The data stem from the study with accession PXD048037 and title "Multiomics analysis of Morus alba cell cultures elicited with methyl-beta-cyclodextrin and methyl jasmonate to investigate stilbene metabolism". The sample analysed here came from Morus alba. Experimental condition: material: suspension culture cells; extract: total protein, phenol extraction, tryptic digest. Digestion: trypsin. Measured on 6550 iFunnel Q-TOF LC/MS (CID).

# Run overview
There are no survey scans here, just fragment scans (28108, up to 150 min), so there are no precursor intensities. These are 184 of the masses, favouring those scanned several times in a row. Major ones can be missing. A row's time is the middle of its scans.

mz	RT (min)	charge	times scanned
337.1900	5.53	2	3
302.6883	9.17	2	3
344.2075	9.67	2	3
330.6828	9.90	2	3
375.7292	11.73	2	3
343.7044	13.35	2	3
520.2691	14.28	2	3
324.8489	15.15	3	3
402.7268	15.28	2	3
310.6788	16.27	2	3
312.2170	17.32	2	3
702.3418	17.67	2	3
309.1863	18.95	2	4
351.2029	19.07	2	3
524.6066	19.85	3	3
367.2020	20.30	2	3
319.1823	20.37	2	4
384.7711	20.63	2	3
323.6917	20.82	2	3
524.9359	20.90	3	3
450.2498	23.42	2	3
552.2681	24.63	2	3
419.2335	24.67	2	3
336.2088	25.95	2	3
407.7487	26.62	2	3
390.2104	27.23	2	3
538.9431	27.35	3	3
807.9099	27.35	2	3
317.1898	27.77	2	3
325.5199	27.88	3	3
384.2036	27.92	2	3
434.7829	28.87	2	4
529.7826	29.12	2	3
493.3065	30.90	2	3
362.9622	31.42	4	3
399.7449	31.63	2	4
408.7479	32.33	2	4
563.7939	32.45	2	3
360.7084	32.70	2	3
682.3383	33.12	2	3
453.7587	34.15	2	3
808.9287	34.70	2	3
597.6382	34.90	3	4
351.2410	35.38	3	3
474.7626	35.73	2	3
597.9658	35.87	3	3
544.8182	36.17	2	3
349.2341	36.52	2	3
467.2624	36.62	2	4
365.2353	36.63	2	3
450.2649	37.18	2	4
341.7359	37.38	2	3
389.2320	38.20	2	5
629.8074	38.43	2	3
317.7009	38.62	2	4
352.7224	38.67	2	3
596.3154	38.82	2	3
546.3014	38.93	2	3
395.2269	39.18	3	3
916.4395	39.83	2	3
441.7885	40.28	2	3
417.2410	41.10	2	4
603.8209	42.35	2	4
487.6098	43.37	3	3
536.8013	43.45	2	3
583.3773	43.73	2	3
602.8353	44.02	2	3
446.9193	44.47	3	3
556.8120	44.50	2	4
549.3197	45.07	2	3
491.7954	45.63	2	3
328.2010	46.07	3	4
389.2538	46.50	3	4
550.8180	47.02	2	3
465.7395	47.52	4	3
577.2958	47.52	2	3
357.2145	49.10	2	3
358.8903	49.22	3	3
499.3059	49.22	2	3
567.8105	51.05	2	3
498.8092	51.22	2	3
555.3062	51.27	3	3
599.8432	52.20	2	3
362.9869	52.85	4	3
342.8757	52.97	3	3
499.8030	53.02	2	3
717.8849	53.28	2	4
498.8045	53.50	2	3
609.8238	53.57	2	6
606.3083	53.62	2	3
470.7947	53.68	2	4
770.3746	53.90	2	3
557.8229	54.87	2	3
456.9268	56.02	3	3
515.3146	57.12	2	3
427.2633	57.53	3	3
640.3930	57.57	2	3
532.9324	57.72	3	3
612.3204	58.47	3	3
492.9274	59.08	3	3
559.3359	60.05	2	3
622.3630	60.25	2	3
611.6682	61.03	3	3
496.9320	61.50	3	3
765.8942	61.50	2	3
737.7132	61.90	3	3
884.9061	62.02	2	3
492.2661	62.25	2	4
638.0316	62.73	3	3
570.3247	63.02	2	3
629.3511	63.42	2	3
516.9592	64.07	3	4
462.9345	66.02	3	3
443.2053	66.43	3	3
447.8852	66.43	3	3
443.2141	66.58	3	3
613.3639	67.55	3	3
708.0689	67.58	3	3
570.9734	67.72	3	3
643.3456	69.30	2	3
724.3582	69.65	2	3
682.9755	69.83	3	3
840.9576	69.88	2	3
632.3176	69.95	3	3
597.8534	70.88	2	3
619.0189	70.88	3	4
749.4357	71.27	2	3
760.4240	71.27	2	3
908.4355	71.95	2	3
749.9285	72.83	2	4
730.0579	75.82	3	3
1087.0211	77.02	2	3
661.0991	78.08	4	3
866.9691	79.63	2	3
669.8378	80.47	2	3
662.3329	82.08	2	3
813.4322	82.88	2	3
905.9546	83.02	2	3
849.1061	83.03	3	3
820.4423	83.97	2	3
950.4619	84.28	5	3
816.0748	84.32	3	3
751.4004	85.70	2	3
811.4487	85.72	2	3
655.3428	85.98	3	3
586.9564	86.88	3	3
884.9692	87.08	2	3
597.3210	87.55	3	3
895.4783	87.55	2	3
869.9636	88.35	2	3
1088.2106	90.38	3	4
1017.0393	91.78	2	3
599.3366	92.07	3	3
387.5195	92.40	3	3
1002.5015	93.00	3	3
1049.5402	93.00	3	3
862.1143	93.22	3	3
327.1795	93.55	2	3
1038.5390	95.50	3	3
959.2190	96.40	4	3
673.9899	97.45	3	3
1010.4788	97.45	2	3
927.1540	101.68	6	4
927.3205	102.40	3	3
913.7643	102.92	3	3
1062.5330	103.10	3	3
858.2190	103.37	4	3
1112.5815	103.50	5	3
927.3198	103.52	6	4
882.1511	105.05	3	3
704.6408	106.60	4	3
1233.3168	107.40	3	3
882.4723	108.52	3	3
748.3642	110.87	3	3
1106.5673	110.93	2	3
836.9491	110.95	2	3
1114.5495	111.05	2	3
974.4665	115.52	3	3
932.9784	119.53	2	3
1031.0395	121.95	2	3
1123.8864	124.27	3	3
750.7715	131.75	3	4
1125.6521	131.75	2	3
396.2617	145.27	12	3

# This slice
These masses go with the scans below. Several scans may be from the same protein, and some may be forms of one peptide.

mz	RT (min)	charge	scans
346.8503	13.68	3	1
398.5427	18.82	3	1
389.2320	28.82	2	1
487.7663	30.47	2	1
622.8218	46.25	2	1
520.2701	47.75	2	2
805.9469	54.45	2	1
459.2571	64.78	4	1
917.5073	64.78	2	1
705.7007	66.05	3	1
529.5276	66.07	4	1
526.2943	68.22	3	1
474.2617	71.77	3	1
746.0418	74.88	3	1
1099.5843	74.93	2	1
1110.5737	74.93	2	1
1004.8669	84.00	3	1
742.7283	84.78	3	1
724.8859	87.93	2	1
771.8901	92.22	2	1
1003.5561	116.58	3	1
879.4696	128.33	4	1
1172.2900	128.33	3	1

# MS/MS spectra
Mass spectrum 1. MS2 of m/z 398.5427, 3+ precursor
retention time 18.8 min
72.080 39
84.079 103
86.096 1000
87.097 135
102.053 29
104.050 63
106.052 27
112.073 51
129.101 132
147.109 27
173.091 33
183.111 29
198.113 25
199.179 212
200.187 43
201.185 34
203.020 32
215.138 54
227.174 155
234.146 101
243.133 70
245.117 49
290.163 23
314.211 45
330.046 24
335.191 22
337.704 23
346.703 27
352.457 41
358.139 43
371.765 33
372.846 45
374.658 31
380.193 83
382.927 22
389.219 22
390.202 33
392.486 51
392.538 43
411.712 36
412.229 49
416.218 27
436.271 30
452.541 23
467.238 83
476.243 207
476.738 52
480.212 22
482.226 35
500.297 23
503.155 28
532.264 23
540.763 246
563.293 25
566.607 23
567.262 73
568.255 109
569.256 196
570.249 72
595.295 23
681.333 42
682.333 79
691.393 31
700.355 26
Leading candidate: IEEMKEVTSK [99%]
Ions assigned: [(72.080, "Imm-V"), (86.096, "Imm-L/I"), (87.097, "Imm-L/I M+1"), (104.050, "Imm-M"), (129.101, "y1-H2O"), (215.138, "a2"), (234.146, "y2"), (243.133, "b2"), (335.191, "y3"), (392.538, "precursor-H2O+++"), (467.238, "y8-H2O++"), (476.243, "y8++"), (540.763, "y9++"), (691.393, "y6")]

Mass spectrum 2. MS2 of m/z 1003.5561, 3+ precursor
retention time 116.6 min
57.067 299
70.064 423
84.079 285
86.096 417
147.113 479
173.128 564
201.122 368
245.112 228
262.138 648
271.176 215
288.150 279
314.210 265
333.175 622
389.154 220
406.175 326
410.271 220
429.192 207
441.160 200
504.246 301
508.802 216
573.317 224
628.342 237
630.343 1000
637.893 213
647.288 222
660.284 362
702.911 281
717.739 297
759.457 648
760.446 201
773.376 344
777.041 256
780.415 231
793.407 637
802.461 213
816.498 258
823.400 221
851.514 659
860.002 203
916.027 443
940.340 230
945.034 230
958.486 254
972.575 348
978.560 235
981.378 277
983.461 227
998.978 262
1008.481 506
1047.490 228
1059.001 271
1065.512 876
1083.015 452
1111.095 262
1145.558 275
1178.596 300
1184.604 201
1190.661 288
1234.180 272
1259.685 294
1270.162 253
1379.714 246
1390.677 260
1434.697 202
Leading candidate: no reliable match

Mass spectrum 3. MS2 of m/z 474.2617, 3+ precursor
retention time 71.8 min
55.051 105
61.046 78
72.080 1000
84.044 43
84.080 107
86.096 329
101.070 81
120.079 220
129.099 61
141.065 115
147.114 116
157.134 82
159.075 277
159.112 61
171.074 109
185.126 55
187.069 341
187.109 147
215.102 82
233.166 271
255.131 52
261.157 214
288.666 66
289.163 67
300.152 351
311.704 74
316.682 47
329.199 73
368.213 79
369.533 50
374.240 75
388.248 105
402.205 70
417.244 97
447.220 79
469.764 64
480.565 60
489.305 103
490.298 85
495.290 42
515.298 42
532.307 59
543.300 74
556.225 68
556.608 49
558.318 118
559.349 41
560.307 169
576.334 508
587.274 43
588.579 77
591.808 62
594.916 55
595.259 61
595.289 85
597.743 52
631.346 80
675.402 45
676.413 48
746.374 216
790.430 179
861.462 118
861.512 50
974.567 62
Leading candidate: GELFLADVSTQLK [99%]
Ions assigned: [(72.080, "Imm-V"), (84.044, "Imm-E-H2O"), (84.080, "Imm-K-NH3"), (86.096, "Imm-L/I"), (101.070, "Imm-Q"), (120.079, "Imm-F"), (147.114, "y1"), (159.075, "a2"), (159.112, "int. VS-CO"), (187.069, "b2"), (187.109, "int. VS"), (215.102, "int. DV"), (233.166, "int. LF-CO"), (261.157, "int. LF"), (288.666, "y5++"), (300.152, "b3"), (329.199, "y6-H2O++"), (374.240, "int. LFL"), (388.248, "y3"), (447.220, "b4"), (489.305, "y4"), (558.318, "y5-H2O"), (560.307, "b5"), (576.334, "y5"), (631.346, "b6"), (675.402, "y6"), (746.374, "b7"), (790.430, "y7"), (861.462, "y8"), (974.567, "y9")]

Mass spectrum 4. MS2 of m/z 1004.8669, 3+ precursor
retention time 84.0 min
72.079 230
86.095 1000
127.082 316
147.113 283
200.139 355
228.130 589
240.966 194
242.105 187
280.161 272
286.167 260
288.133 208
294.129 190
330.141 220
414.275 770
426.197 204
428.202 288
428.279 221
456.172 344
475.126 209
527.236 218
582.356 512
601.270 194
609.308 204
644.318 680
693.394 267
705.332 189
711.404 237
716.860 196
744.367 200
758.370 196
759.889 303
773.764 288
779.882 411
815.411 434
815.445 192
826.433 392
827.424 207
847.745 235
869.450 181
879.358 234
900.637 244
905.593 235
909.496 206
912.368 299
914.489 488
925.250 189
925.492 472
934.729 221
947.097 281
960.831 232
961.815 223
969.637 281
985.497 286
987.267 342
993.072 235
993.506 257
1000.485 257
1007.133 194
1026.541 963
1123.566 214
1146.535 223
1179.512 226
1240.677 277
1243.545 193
Leading candidate: NITTDVK[Carbamyl]VDTNSNLLTTITVDEPAPGLK [40%]
Ions assigned: [(72.079, "Imm-V"), (86.095, "Imm-L/I"), (147.113, "y1"), (200.139, "a2"), (228.130, "b2"), (414.275, "y4"), (527.236, "b5-H2O"), (582.356, "y6"), (644.318, "b6"), (693.394, "y7-H2O"), (711.404, "y7"), (779.882, "b14++"), (815.411, "b7"), (826.433, "y8"), (827.424, "b15-H2O++"), (914.489, "b8"), (925.492, "y9"), (985.497, "b18-NH3++"), (1026.541, "y10"), (1240.677, "y12")]

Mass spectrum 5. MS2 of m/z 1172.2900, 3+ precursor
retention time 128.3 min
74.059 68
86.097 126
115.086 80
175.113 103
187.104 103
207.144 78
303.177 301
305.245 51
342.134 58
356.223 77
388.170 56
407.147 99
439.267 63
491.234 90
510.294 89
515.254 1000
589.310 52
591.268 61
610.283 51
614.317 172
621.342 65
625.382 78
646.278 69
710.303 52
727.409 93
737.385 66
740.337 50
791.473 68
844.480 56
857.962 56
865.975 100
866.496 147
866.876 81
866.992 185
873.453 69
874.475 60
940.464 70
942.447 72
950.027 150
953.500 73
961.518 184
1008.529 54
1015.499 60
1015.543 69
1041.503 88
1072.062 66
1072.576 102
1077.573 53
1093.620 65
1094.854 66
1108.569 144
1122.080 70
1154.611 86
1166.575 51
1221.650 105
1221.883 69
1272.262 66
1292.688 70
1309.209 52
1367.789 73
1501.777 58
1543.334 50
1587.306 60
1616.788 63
Leading candidate: VDTNSNLLTTITVDEPAPGLK[Carbamyl]AIFSFIVPDQR [35%]
Ions assigned: [(74.059, "Imm-T"), (86.097, "Imm-L/I"), (187.104, "a2"), (303.177, "y2"), (439.267, "int. PGLK[Carbamyl]"), (515.254, "y4"), (614.317, "y5"), (727.409, "y6"), (865.975, "y15++"), (874.475, "y7"), (940.464, "b9-H2O"), (950.027, "y17++"), (961.518, "y8"), (1041.503, "b10-H2O"), (1072.062, "y19++"), (1108.569, "y9"), (1154.611, "b11-H2O"), (1221.650, "y10"), (1292.688, "y11"), (1543.334, "y28++"), (1616.788, "b15")]

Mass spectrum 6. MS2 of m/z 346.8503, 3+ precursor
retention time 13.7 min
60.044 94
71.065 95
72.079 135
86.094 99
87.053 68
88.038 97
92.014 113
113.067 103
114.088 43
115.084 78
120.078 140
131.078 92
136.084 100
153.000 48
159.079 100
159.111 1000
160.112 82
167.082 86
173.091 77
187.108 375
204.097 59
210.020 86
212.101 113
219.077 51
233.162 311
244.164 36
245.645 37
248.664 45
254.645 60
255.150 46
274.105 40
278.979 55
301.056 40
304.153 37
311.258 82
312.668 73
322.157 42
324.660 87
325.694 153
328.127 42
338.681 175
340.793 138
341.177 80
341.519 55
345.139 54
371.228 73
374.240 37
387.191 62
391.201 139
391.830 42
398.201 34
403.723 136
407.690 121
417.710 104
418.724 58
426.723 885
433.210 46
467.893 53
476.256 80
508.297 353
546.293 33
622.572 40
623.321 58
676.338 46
Leading candidate: SVASADPVHR [98%]
Ions assigned: [(60.044, "a1"), (72.079, "Imm-V"), (159.111, "a2"), (160.112, "a2 M+1"), (187.108, "b2"), (274.105, "int. SAD"), (338.681, "y6-H2O++"), (341.177, "precursor-NH3+++"), (345.139, "int. ASAD"), (391.201, "y7++"), (398.201, "b5-H2O"), (417.710, "y8-H2O++"), (426.723, "y8++"), (476.256, "y9++"), (508.297, "y4"), (623.321, "y5")]

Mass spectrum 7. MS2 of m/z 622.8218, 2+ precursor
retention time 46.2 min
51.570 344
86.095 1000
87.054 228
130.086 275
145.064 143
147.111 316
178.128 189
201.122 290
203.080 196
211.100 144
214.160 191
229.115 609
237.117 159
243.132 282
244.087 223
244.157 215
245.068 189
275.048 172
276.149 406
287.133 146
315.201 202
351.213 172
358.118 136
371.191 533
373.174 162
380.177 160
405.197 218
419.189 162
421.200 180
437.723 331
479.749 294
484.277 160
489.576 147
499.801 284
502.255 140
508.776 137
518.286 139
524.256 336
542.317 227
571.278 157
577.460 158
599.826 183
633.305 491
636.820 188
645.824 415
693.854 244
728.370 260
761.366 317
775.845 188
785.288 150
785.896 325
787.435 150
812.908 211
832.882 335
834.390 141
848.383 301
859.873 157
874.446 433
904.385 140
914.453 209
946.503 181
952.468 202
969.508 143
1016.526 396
Leading candidate: LDAALQDLEEK [99%]
Ions assigned: [(86.095, "Imm-L/I"), (130.086, "y1-NH3"), (147.111, "y1"), (201.122, "a2"), (229.115, "b2"), (371.191, "b4"), (405.197, "y3"), (437.723, "y7++"), (484.277, "b5"), (508.776, "y9++"), (518.286, "y4"), (633.305, "y5"), (761.366, "y6"), (874.446, "y7"), (952.468, "b9-NH3"), (1016.526, "y9")]

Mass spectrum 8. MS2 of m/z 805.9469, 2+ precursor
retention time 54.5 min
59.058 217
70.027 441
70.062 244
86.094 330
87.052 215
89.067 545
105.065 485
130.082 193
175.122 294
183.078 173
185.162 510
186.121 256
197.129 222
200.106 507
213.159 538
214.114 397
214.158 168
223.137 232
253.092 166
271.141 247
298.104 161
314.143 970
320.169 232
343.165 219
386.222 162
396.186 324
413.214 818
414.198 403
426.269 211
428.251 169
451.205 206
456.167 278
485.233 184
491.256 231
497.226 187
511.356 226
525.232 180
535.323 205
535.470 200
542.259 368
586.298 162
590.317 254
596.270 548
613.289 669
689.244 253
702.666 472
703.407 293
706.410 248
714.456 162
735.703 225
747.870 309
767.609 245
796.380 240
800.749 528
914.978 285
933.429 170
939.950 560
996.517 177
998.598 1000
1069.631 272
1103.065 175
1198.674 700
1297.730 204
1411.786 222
Leading candidate: AQNVEAPVVIVTGASR [99%]
Ions assigned: [(70.062, "Imm-P"), (86.094, "Imm-L/I"), (175.122, "y1"), (183.078, "b2-NH3"), (197.129, "int. PV"), (200.106, "b2"), (213.159, "int. VI"), (314.143, "b3"), (396.186, "b4-NH3"), (413.214, "b4"), (414.198, "int. NVEA"), (491.256, "y5"), (525.232, "b5-NH3"), (535.323, "y11++"), (542.259, "b5"), (590.317, "y6"), (596.270, "b6-NH3"), (613.289, "b6"), (703.407, "y7"), (706.410, "y14++"), (998.598, "y10"), (1069.631, "y11"), (1198.674, "y12"), (1297.730, "y13"), (1411.786, "y14")]

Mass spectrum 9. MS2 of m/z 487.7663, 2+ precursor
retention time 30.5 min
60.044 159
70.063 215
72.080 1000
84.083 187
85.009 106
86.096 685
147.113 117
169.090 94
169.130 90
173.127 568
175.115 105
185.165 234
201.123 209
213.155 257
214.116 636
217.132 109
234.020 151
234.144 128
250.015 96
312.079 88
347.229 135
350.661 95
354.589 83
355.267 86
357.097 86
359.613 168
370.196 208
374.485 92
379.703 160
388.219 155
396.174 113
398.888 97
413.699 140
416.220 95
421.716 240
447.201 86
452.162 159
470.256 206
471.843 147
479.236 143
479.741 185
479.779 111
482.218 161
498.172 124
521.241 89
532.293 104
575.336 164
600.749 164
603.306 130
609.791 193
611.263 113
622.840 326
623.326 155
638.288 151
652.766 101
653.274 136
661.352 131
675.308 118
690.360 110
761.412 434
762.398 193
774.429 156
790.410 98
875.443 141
Leading candidate: VNADDIISK [90%]
Ions assigned: [(60.044, "Imm-S"), (72.080, "Imm-V"), (86.096, "Imm-L/I"), (147.113, "y1"), (214.116, "b2"), (234.144, "y2"), (347.229, "y3"), (575.336, "y5"), (611.263, "b6-NH3"), (690.360, "y6"), (761.412, "y7"), (875.443, "y8")]

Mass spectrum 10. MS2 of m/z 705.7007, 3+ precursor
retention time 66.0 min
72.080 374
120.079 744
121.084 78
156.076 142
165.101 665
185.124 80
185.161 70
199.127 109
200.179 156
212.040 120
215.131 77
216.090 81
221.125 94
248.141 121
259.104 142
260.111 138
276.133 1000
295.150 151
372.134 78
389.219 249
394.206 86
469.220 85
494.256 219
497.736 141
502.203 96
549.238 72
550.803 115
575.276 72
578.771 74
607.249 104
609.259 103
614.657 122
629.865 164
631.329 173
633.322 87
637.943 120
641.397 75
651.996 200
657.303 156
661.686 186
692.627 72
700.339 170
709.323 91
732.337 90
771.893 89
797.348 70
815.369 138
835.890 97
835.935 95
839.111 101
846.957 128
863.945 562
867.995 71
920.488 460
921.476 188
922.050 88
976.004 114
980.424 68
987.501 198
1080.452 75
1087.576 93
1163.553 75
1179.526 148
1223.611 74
Leading candidate: FQIGEVFAHVPKEEVETR [90%]
Ions assigned: [(72.080, "Imm-V"), (120.079, "Imm-F"), (248.141, "a2"), (259.104, "b2-NH3"), (276.133, "b2"), (389.219, "b3"), (494.256, "y8++"), (575.276, "b5"), (633.322, "y5"), (846.957, "b15-H2O++"), (863.945, "y15++"), (920.488, "y16++"), (976.004, "y17-NH3++"), (987.501, "y8")]

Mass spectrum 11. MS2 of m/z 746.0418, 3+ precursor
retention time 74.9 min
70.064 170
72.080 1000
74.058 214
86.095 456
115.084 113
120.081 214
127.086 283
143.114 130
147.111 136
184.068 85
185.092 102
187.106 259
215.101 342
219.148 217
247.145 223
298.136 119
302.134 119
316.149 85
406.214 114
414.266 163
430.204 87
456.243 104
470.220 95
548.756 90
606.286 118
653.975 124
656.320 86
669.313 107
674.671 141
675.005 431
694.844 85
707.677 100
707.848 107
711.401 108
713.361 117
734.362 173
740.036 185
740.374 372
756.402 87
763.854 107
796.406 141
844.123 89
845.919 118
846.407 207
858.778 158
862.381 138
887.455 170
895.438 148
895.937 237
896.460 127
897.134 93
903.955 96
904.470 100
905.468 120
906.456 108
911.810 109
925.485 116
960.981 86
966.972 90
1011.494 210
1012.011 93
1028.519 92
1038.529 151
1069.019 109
Leading candidate: VDTNSNLLTTITVDEPAPGLK with a potassium ion in place of a proton (+37.956 Da); the site is not settled [40%]
Ions assigned: [(70.064, "Imm-P"), (72.080, "Imm-V"), (74.058, "y1++"), (86.095, "Imm-L/I"), (147.111, "y1"), (187.106, "a2"), (215.101, "b2"), (298.136, "b3-H2O"), (316.149, "b3"), (414.266, "y4"), (674.671, "y19+++"), (711.401, "y7"), (740.036, "precursor-H2O+++"), (740.374, "precursor-NH3+++"), (895.438, "y17-NH3++"), (895.937, "y17-NH3++ M+1"), (903.955, "y17++"), (960.981, "y18++"), (1011.494, "y19++"), (1069.019, "y20++")]

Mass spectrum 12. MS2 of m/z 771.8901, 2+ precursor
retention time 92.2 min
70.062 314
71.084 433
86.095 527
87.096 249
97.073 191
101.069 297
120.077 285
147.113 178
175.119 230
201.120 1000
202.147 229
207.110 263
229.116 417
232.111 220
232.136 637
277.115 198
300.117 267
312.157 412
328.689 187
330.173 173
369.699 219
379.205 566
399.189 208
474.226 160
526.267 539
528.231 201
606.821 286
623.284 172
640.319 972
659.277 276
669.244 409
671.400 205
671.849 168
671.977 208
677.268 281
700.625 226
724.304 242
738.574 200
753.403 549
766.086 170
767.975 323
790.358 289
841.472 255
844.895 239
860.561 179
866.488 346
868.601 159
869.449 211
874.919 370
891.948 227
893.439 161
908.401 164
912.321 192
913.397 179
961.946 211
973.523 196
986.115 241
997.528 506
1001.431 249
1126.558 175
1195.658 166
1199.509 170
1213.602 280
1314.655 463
Leading candidate: EVTSEMLLNFFGR [99%]
Ions assigned: [(86.095, "Imm-L/I"), (120.077, "Imm-F"), (175.119, "y1"), (201.120, "a2"), (229.116, "b2"), (232.136, "y2"), (312.157, "b3-H2O"), (379.205, "y3"), (399.189, "b4-H2O"), (526.267, "y4"), (528.231, "b5-H2O"), (623.284, "y5-NH3"), (640.319, "y5"), (659.277, "b6-H2O"), (677.268, "b6"), (753.403, "y6"), (790.358, "b7"), (866.488, "y7"), (997.528, "y8"), (1126.558, "y9"), (1213.602, "y10"), (1314.655, "y11")]

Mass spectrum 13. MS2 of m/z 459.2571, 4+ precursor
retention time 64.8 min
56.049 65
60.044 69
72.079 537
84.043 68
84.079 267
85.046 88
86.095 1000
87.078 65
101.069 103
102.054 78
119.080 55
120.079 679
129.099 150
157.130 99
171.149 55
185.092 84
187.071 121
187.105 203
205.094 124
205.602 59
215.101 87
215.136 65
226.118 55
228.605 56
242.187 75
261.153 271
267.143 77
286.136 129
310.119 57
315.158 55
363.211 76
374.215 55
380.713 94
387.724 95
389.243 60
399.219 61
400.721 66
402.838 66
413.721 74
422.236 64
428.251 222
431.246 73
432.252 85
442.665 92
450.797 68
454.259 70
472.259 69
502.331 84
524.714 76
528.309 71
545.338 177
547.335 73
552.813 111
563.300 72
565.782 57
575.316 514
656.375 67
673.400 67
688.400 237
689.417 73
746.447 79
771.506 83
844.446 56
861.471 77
Leading candidate: KGELFLADVSTQLK[Carbamyl]NK [90%]
Ions assigned: [(60.044, "Imm-S"), (72.079, "Imm-V"), (84.043, "Imm-E-H2O"), (84.079, "Imm-K-NH3"), (86.095, "Imm-L/I"), (101.069, "Imm-Q"), (102.054, "Imm-E"), (120.079, "Imm-F"), (187.071, "int. GE"), (187.105, "int. VS"), (215.101, "int. DV"), (261.153, "y2"), (286.136, "int. ADV"), (315.158, "b3"), (380.713, "y13++++"), (387.724, "y6++"), (399.219, "int. LADV"), (422.236, "y7-H2O++"), (428.251, "b4"), (431.246, "y7++"), (432.252, "y3"), (472.259, "y8-NH3++"), (528.309, "y4-NH3"), (545.338, "y4"), (563.300, "b15+++"), (575.316, "b5"), (656.375, "y5-NH3"), (673.400, "y5"), (688.400, "b6"), (844.446, "b15++"), (861.471, "y7")]

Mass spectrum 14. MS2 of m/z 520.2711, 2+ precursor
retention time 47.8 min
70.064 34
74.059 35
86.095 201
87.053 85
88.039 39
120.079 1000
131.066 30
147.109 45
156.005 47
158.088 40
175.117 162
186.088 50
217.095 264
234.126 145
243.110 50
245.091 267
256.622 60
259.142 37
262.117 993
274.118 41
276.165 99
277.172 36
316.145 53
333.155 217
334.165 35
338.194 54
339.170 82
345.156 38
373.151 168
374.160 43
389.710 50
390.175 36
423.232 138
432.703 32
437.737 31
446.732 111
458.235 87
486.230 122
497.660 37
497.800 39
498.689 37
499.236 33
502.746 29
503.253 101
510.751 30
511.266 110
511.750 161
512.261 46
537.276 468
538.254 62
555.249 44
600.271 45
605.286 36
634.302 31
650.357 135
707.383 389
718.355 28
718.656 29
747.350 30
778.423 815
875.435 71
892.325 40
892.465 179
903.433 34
Leading candidate: FNAGLNFTR [99%]
Ions assigned: [(74.059, "Imm-T"), (86.095, "Imm-L/I"), (120.079, "Imm-F"), (158.088, "y1-NH3"), (175.117, "y1"), (186.088, "int. NA"), (234.126, "a2"), (245.091, "b2-NH3"), (259.142, "y2-NH3"), (262.117, "b2"), (276.165, "y2"), (333.155, "b3"), (373.151, "b4-NH3"), (389.710, "y7++"), (390.175, "b4"), (423.232, "y3"), (446.732, "y8++"), (486.230, "b5-NH3"), (503.253, "b5"), (511.266, "precursor-H2O++"), (511.750, "precursor-NH3++"), (537.276, "y4"), (600.271, "b6-NH3"), (650.357, "y5"), (707.383, "y6"), (747.350, "b7-NH3"), (778.423, "y7"), (875.435, "y8-NH3"), (892.465, "y8")]

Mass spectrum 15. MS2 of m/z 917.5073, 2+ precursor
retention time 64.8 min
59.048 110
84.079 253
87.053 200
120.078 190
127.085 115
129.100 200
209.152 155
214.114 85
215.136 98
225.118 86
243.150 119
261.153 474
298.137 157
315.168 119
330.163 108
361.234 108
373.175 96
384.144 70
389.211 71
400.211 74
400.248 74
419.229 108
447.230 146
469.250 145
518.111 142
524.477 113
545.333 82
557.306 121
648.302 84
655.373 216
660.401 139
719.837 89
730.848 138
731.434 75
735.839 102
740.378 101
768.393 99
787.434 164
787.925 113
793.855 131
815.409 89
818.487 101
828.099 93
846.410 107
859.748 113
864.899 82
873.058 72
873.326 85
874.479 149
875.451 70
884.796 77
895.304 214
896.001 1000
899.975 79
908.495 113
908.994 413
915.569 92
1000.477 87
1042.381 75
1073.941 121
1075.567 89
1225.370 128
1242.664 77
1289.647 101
Leading candidate: KGELFLADVSTQLK[Carbamyl]NK [40%]
Ions assigned: [(120.078, "Imm-F"), (261.153, "y2"), (298.137, "b3-NH3"), (315.168, "b3"), (545.333, "y4"), (557.306, "b5-H2O"), (787.434, "b14++"), (874.479, "b8"), (908.495, "precursor-H2O++"), (908.994, "precursor-NH3++"), (1075.567, "y9"), (1242.664, "y11-NH3")]

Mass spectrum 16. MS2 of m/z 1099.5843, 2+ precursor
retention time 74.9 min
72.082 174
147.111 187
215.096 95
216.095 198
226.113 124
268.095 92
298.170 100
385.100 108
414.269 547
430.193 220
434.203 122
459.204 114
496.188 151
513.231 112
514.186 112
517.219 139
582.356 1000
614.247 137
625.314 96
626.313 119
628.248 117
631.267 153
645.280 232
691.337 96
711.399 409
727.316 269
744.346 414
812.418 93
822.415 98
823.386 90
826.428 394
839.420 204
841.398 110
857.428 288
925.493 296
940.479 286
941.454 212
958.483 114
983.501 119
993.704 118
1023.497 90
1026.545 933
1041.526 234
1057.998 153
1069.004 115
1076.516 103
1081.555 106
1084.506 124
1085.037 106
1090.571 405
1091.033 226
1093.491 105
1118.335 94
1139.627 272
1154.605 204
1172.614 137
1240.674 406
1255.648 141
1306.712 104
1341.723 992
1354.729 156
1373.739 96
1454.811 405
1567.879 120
Leading candidate: VDTNSNLLTTITVDEPAPGLK [99%]
Ions assigned: [(72.082, "Imm-V"), (147.111, "y1"), (216.095, "int. TN"), (414.269, "y4"), (430.193, "b4"), (517.219, "b5"), (582.356, "y6"), (614.247, "b6-NH3"), (631.267, "b6"), (711.399, "y7"), (727.316, "b7-NH3"), (744.346, "b7"), (826.428, "y8"), (839.420, "b8-H2O"), (857.428, "b8"), (925.493, "y9"), (940.479, "b9-H2O"), (941.454, "b9-NH3"), (958.483, "b9"), (1026.545, "y10"), (1041.526, "b10-H2O"), (1090.571, "precursor-H2O++"), (1139.627, "y11"), (1154.605, "b11-H2O"), (1172.614, "b11"), (1240.674, "y12"), (1255.648, "b12-H2O"), (1341.723, "y13"), (1354.729, "b13-H2O"), (1454.811, "y14"), (1567.879, "y15")]

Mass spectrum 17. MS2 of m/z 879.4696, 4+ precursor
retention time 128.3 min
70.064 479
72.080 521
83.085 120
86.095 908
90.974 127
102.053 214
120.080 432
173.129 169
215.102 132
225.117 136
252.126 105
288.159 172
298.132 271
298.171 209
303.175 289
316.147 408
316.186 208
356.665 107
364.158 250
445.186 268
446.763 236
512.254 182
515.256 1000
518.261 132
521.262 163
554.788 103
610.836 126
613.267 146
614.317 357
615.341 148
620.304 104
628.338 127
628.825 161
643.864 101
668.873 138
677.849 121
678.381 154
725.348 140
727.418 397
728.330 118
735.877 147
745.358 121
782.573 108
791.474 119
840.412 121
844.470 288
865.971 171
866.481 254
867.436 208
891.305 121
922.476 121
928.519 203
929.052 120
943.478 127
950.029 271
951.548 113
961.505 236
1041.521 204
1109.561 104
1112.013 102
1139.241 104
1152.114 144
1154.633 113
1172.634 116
Leading candidate: no confident match

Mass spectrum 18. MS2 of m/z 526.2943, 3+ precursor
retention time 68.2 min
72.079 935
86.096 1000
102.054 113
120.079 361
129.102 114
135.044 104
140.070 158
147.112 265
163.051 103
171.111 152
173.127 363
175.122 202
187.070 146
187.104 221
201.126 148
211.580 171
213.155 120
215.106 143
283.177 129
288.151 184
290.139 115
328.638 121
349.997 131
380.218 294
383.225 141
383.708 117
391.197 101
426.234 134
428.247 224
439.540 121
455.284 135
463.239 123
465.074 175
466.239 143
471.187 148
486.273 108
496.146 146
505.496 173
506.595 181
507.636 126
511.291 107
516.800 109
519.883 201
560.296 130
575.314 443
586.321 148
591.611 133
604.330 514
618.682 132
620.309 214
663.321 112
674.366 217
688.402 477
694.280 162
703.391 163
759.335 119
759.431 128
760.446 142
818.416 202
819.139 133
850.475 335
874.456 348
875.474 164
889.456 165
Relative to scan 13, this peptide measures about 257.14 Da lighter. Shared peaks include scan 13's b4, b5 and b6. Moved by the same mass: that scan's y7 to 604.330 (y5 here).
Leading candidate: KGELFLADVS[Formyl]TQLK [65%]; or KGELFLADVST[Formyl]QLK [20%]
The peaks do not settle the modification site.
Ions assigned for the leading candidate: [(72.079, "Imm-V"), (86.096, "Imm-L/I"), (102.054, "Imm-E"), (120.079, "Imm-F"), (129.102, "y1-H2O"), (147.112, "y1"), (187.070, "int. GE"), (380.218, "b7++"), (428.247, "b4"), (575.314, "b5"), (586.321, "y5-H2O"), (604.330, "y5"), (688.402, "b6"), (703.391, "y6"), (759.431, "b7"), (818.416, "y7"), (874.456, "b8"), (889.456, "y8")]

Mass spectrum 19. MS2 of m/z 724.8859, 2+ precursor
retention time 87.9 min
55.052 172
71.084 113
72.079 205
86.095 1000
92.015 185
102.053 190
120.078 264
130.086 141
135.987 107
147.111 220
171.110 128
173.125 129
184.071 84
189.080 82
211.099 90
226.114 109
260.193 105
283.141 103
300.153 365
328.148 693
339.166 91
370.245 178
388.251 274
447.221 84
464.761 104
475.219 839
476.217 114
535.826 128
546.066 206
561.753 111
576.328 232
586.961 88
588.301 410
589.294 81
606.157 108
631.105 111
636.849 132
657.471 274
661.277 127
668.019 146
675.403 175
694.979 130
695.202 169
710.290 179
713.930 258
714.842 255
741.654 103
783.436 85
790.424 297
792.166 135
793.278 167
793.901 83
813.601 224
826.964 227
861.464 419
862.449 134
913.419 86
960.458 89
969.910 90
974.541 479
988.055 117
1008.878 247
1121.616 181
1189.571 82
Against scan 3, the neutral mass is about 27.99 Da heavier. Recurring here: that scan's y1, y3, y5, y6, y7 and y8. Shifted by that mass: that scan's b3 to 328.148, b4 to 475.219, b5 to 588.301.
Leading candidate: [Formyl]-GELFLADVSTQLK [90%]
Ions assigned: [(72.079, "Imm-V"), (86.095, "Imm-L/I"), (102.053, "Imm-E"), (120.078, "Imm-F"), (130.086, "y1-NH3"), (147.111, "y1"), (260.193, "y2"), (300.153, "a3"), (328.148, "b3"), (370.245, "y3-H2O"), (388.251, "y3"), (447.221, "a4"), (475.219, "b4"), (576.328, "y5"), (588.301, "b5"), (675.403, "y6"), (790.424, "y7"), (861.464, "y8"), (960.458, "b9"), (974.541, "y9"), (1121.616, "y10"), (1189.571, "b11")]

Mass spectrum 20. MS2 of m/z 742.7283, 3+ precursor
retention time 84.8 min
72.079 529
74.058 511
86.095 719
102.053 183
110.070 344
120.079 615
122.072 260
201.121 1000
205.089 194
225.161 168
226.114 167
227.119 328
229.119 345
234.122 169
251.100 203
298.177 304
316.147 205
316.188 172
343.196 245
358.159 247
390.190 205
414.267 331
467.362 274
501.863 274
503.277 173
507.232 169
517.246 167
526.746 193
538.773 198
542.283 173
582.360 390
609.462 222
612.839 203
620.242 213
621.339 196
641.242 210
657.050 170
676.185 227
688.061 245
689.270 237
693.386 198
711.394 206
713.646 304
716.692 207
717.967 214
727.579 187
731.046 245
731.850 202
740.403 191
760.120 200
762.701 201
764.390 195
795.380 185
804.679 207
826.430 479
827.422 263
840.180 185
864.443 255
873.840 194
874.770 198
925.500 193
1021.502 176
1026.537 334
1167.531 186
Leading candidate: [Formyl]-VDTNSNLLTTITVDEPAPGLK [25%]; or VDTNS[Formyl]NLLTTITVDEPAPGLK [5%]
The peaks do not settle the modification site.
Ions assigned for the leading candidate: [(72.079, "Imm-V"), (74.058, "y1++"), (86.095, "Imm-L/I"), (102.053, "Imm-E"), (316.147, "a3"), (414.267, "y4"), (582.360, "y6"), (641.242, "b6-H2O"), (693.386, "y7-H2O"), (711.394, "y7"), (826.430, "y8"), (925.500, "y9"), (1026.537, "y10")]

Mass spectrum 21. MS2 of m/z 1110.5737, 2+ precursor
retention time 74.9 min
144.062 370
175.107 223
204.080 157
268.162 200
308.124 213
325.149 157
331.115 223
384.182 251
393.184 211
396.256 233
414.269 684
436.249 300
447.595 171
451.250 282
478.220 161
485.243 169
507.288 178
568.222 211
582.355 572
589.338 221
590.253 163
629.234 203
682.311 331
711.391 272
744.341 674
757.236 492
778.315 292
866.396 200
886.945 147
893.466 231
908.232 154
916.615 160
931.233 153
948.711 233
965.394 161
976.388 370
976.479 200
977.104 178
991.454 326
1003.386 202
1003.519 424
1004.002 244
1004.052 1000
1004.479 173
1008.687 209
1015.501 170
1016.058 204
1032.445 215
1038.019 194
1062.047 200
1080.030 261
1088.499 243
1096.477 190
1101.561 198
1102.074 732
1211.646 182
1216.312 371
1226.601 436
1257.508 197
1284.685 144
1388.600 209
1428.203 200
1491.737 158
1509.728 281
Leading candidate: unidentified

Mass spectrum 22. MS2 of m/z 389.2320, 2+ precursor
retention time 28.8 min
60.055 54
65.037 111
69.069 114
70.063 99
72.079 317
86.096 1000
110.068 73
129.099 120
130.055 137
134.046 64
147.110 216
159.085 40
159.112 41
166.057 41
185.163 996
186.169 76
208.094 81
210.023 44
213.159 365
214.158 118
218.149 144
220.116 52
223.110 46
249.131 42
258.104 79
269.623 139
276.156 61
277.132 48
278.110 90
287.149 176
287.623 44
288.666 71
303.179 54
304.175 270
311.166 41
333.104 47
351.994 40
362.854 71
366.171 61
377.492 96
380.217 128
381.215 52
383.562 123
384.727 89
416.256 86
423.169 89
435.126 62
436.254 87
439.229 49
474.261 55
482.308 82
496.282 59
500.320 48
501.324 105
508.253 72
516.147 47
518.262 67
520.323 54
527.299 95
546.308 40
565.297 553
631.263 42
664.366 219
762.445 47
Leading candidate: IVEAFAK [90%]
Ions assigned: [(72.079, "Imm-V"), (86.096, "Imm-L/I"), (185.163, "a2"), (213.159, "b2"), (218.149, "y2"), (436.254, "y4"), (565.297, "y5"), (664.366, "y6")]

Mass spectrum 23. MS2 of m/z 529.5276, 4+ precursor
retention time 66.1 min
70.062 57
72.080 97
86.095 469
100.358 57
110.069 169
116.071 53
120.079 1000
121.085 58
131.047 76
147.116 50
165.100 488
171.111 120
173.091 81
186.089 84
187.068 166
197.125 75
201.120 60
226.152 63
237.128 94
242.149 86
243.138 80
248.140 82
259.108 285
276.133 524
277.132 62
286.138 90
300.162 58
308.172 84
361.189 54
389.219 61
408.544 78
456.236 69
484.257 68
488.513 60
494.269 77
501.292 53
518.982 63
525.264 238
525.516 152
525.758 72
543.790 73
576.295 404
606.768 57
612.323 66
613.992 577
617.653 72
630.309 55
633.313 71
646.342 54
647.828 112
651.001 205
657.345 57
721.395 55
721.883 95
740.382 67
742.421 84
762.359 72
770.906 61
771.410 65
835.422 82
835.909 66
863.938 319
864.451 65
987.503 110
The same neutral mass as scan 10, at another charge and at about the same time. The peaks in common include scan 10's b2, b3, y5, y8 and y15++.
Leading candidate: FQIGEVFAHVPKEEVETR [99%]
Ions assigned: [(70.062, "Imm-P"), (72.080, "Imm-V"), (86.095, "Imm-L/I"), (110.069, "Imm-H"), (120.079, "Imm-F"), (171.111, "int. IG"), (197.125, "int. VP"), (226.152, "int. PK"), (242.149, "int. QI"), (248.140, "a2"), (259.108, "b2-NH3"), (276.133, "b2"), (286.138, "int. GEV"), (308.172, "int. AHV"), (389.219, "b3"), (408.544, "y10+++"), (494.269, "y8++"), (525.264, "precursor-NH3++++"), (525.516, "precursor-NH3++++ M+1"), (543.790, "y9++"), (576.295, "y15+++"), (612.323, "y10++"), (613.992, "b16+++"), (633.313, "y5"), (762.359, "y6"), (770.906, "y13++"), (771.410, "y13++ M+1"), (835.422, "y14++"), (863.938, "y15++"), (987.503, "y8")]

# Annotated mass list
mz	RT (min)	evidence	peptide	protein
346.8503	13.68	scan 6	SVASADPVHR	Uncharacterized RNA-binding protein (W9RRQ2)
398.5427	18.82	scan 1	IEEMKEVTSK	Putative prefoldin subunit 4 (W9RI55)
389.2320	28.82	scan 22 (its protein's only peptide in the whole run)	IVEAFAK	Myb-like domain-containing protein (W9R598) (rests on one peptide)
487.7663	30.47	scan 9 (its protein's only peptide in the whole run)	VNADDIISK	ENT domain-containing protein (W9S7Q5) (rests on one peptide)
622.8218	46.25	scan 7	LDAALQDLEEK	Prefoldin subunit 6 (W9SEQ9)
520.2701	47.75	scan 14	FNAGLNFTR	Mitochondrial outer membrane protein porin of 36 kDa (W9R9M3)
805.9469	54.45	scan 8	AQNVEAPVVIVTGASR	3-oxoacyl-[acyl-carrier-protein] reductase (W9RTD1)
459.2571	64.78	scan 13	KGELFLADVSTQLK[Carbamyl]NK	Mitochondrial outer membrane protein porin of 36 kDa (W9R9M3)
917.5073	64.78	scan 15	KGELFLADVSTQLK[Carbamyl]NK (only a guess)	Mitochondrial outer membrane protein porin of 36 kDa (W9R9M3), if the peptide is right
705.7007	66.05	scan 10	FQIGEVFAHVPKEEVETR	Putative prefoldin subunit 4 (W9RI55)
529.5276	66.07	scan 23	FQIGEVFAHVPKEEVETR	Putative prefoldin subunit 4 (W9RI55)
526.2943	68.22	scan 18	KGELFLADVS[Formyl]TQLK (site uncertain)	Mitochondrial outer membrane protein porin of 36 kDa (W9R9M3)
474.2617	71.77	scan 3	GELFLADVSTQLK	Mitochondrial outer membrane protein porin of 36 kDa (W9R9M3)
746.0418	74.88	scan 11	VDTNSNLLTTITVDEPAPGLK with a potassium ion in place of a proton (+37.956 Da) (unlocalised) (only a guess)	Mitochondrial outer membrane protein porin of 36 kDa (W9R9M3), if the peptide is right
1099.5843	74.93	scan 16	VDTNSNLLTTITVDEPAPGLK	Mitochondrial outer membrane protein porin of 36 kDa (W9R9M3)
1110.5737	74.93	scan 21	unknown	-
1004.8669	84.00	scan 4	NITTDVK[Carbamyl]VDTNSNLLTTITVDEPAPGLK (only a guess)	Mitochondrial outer membrane protein porin of 36 kDa (W9R9M3), if the peptide is right
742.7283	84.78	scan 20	[Formyl]-VDTNSNLLTTITVDEPAPGLK (only a guess)	Mitochondrial outer membrane protein porin of 36 kDa (W9R9M3), if the peptide is right
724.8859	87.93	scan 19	[Formyl]-GELFLADVSTQLK	Mitochondrial outer membrane protein porin of 36 kDa (W9R9M3)
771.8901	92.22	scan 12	EVTSEMLLNFFGR	Uncharacterized RNA-binding protein (W9RRQ2)
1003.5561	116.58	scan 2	unknown	-
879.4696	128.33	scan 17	unknown	-
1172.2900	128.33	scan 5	VDTNSNLLTTITVDEPAPGLK[Carbamyl]AIFSFIVPDQR (only a guess)	Mitochondrial outer membrane protein porin of 36 kDa (W9R9M3), if the peptide is right

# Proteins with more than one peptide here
- Scans 1, 10 and 23: 2 peptides of Putative prefoldin subunit 4 (L484_024566, W9RI55, Morus notabilis). These scans cover residues 94-121 of its 157 residues.
- Scans 3, 13, 14, 16, 18 and 19: 5 peptides of Mitochondrial outer membrane protein porin of 36 kDa (L484_021090, W9R9M3, Morus notabilis). These scans cover residues 48-63, 71-91 and 158-166 of its 276 residues. Scans 4, 5, 11, 15 and 20 may belong here too.
- Scans 6 and 12: 2 peptides of Uncharacterized RNA-binding protein (L484_018029, W9RRQ2, Morus notabilis). These scans cover residues 56-65 and 166-178 of its 335 residues.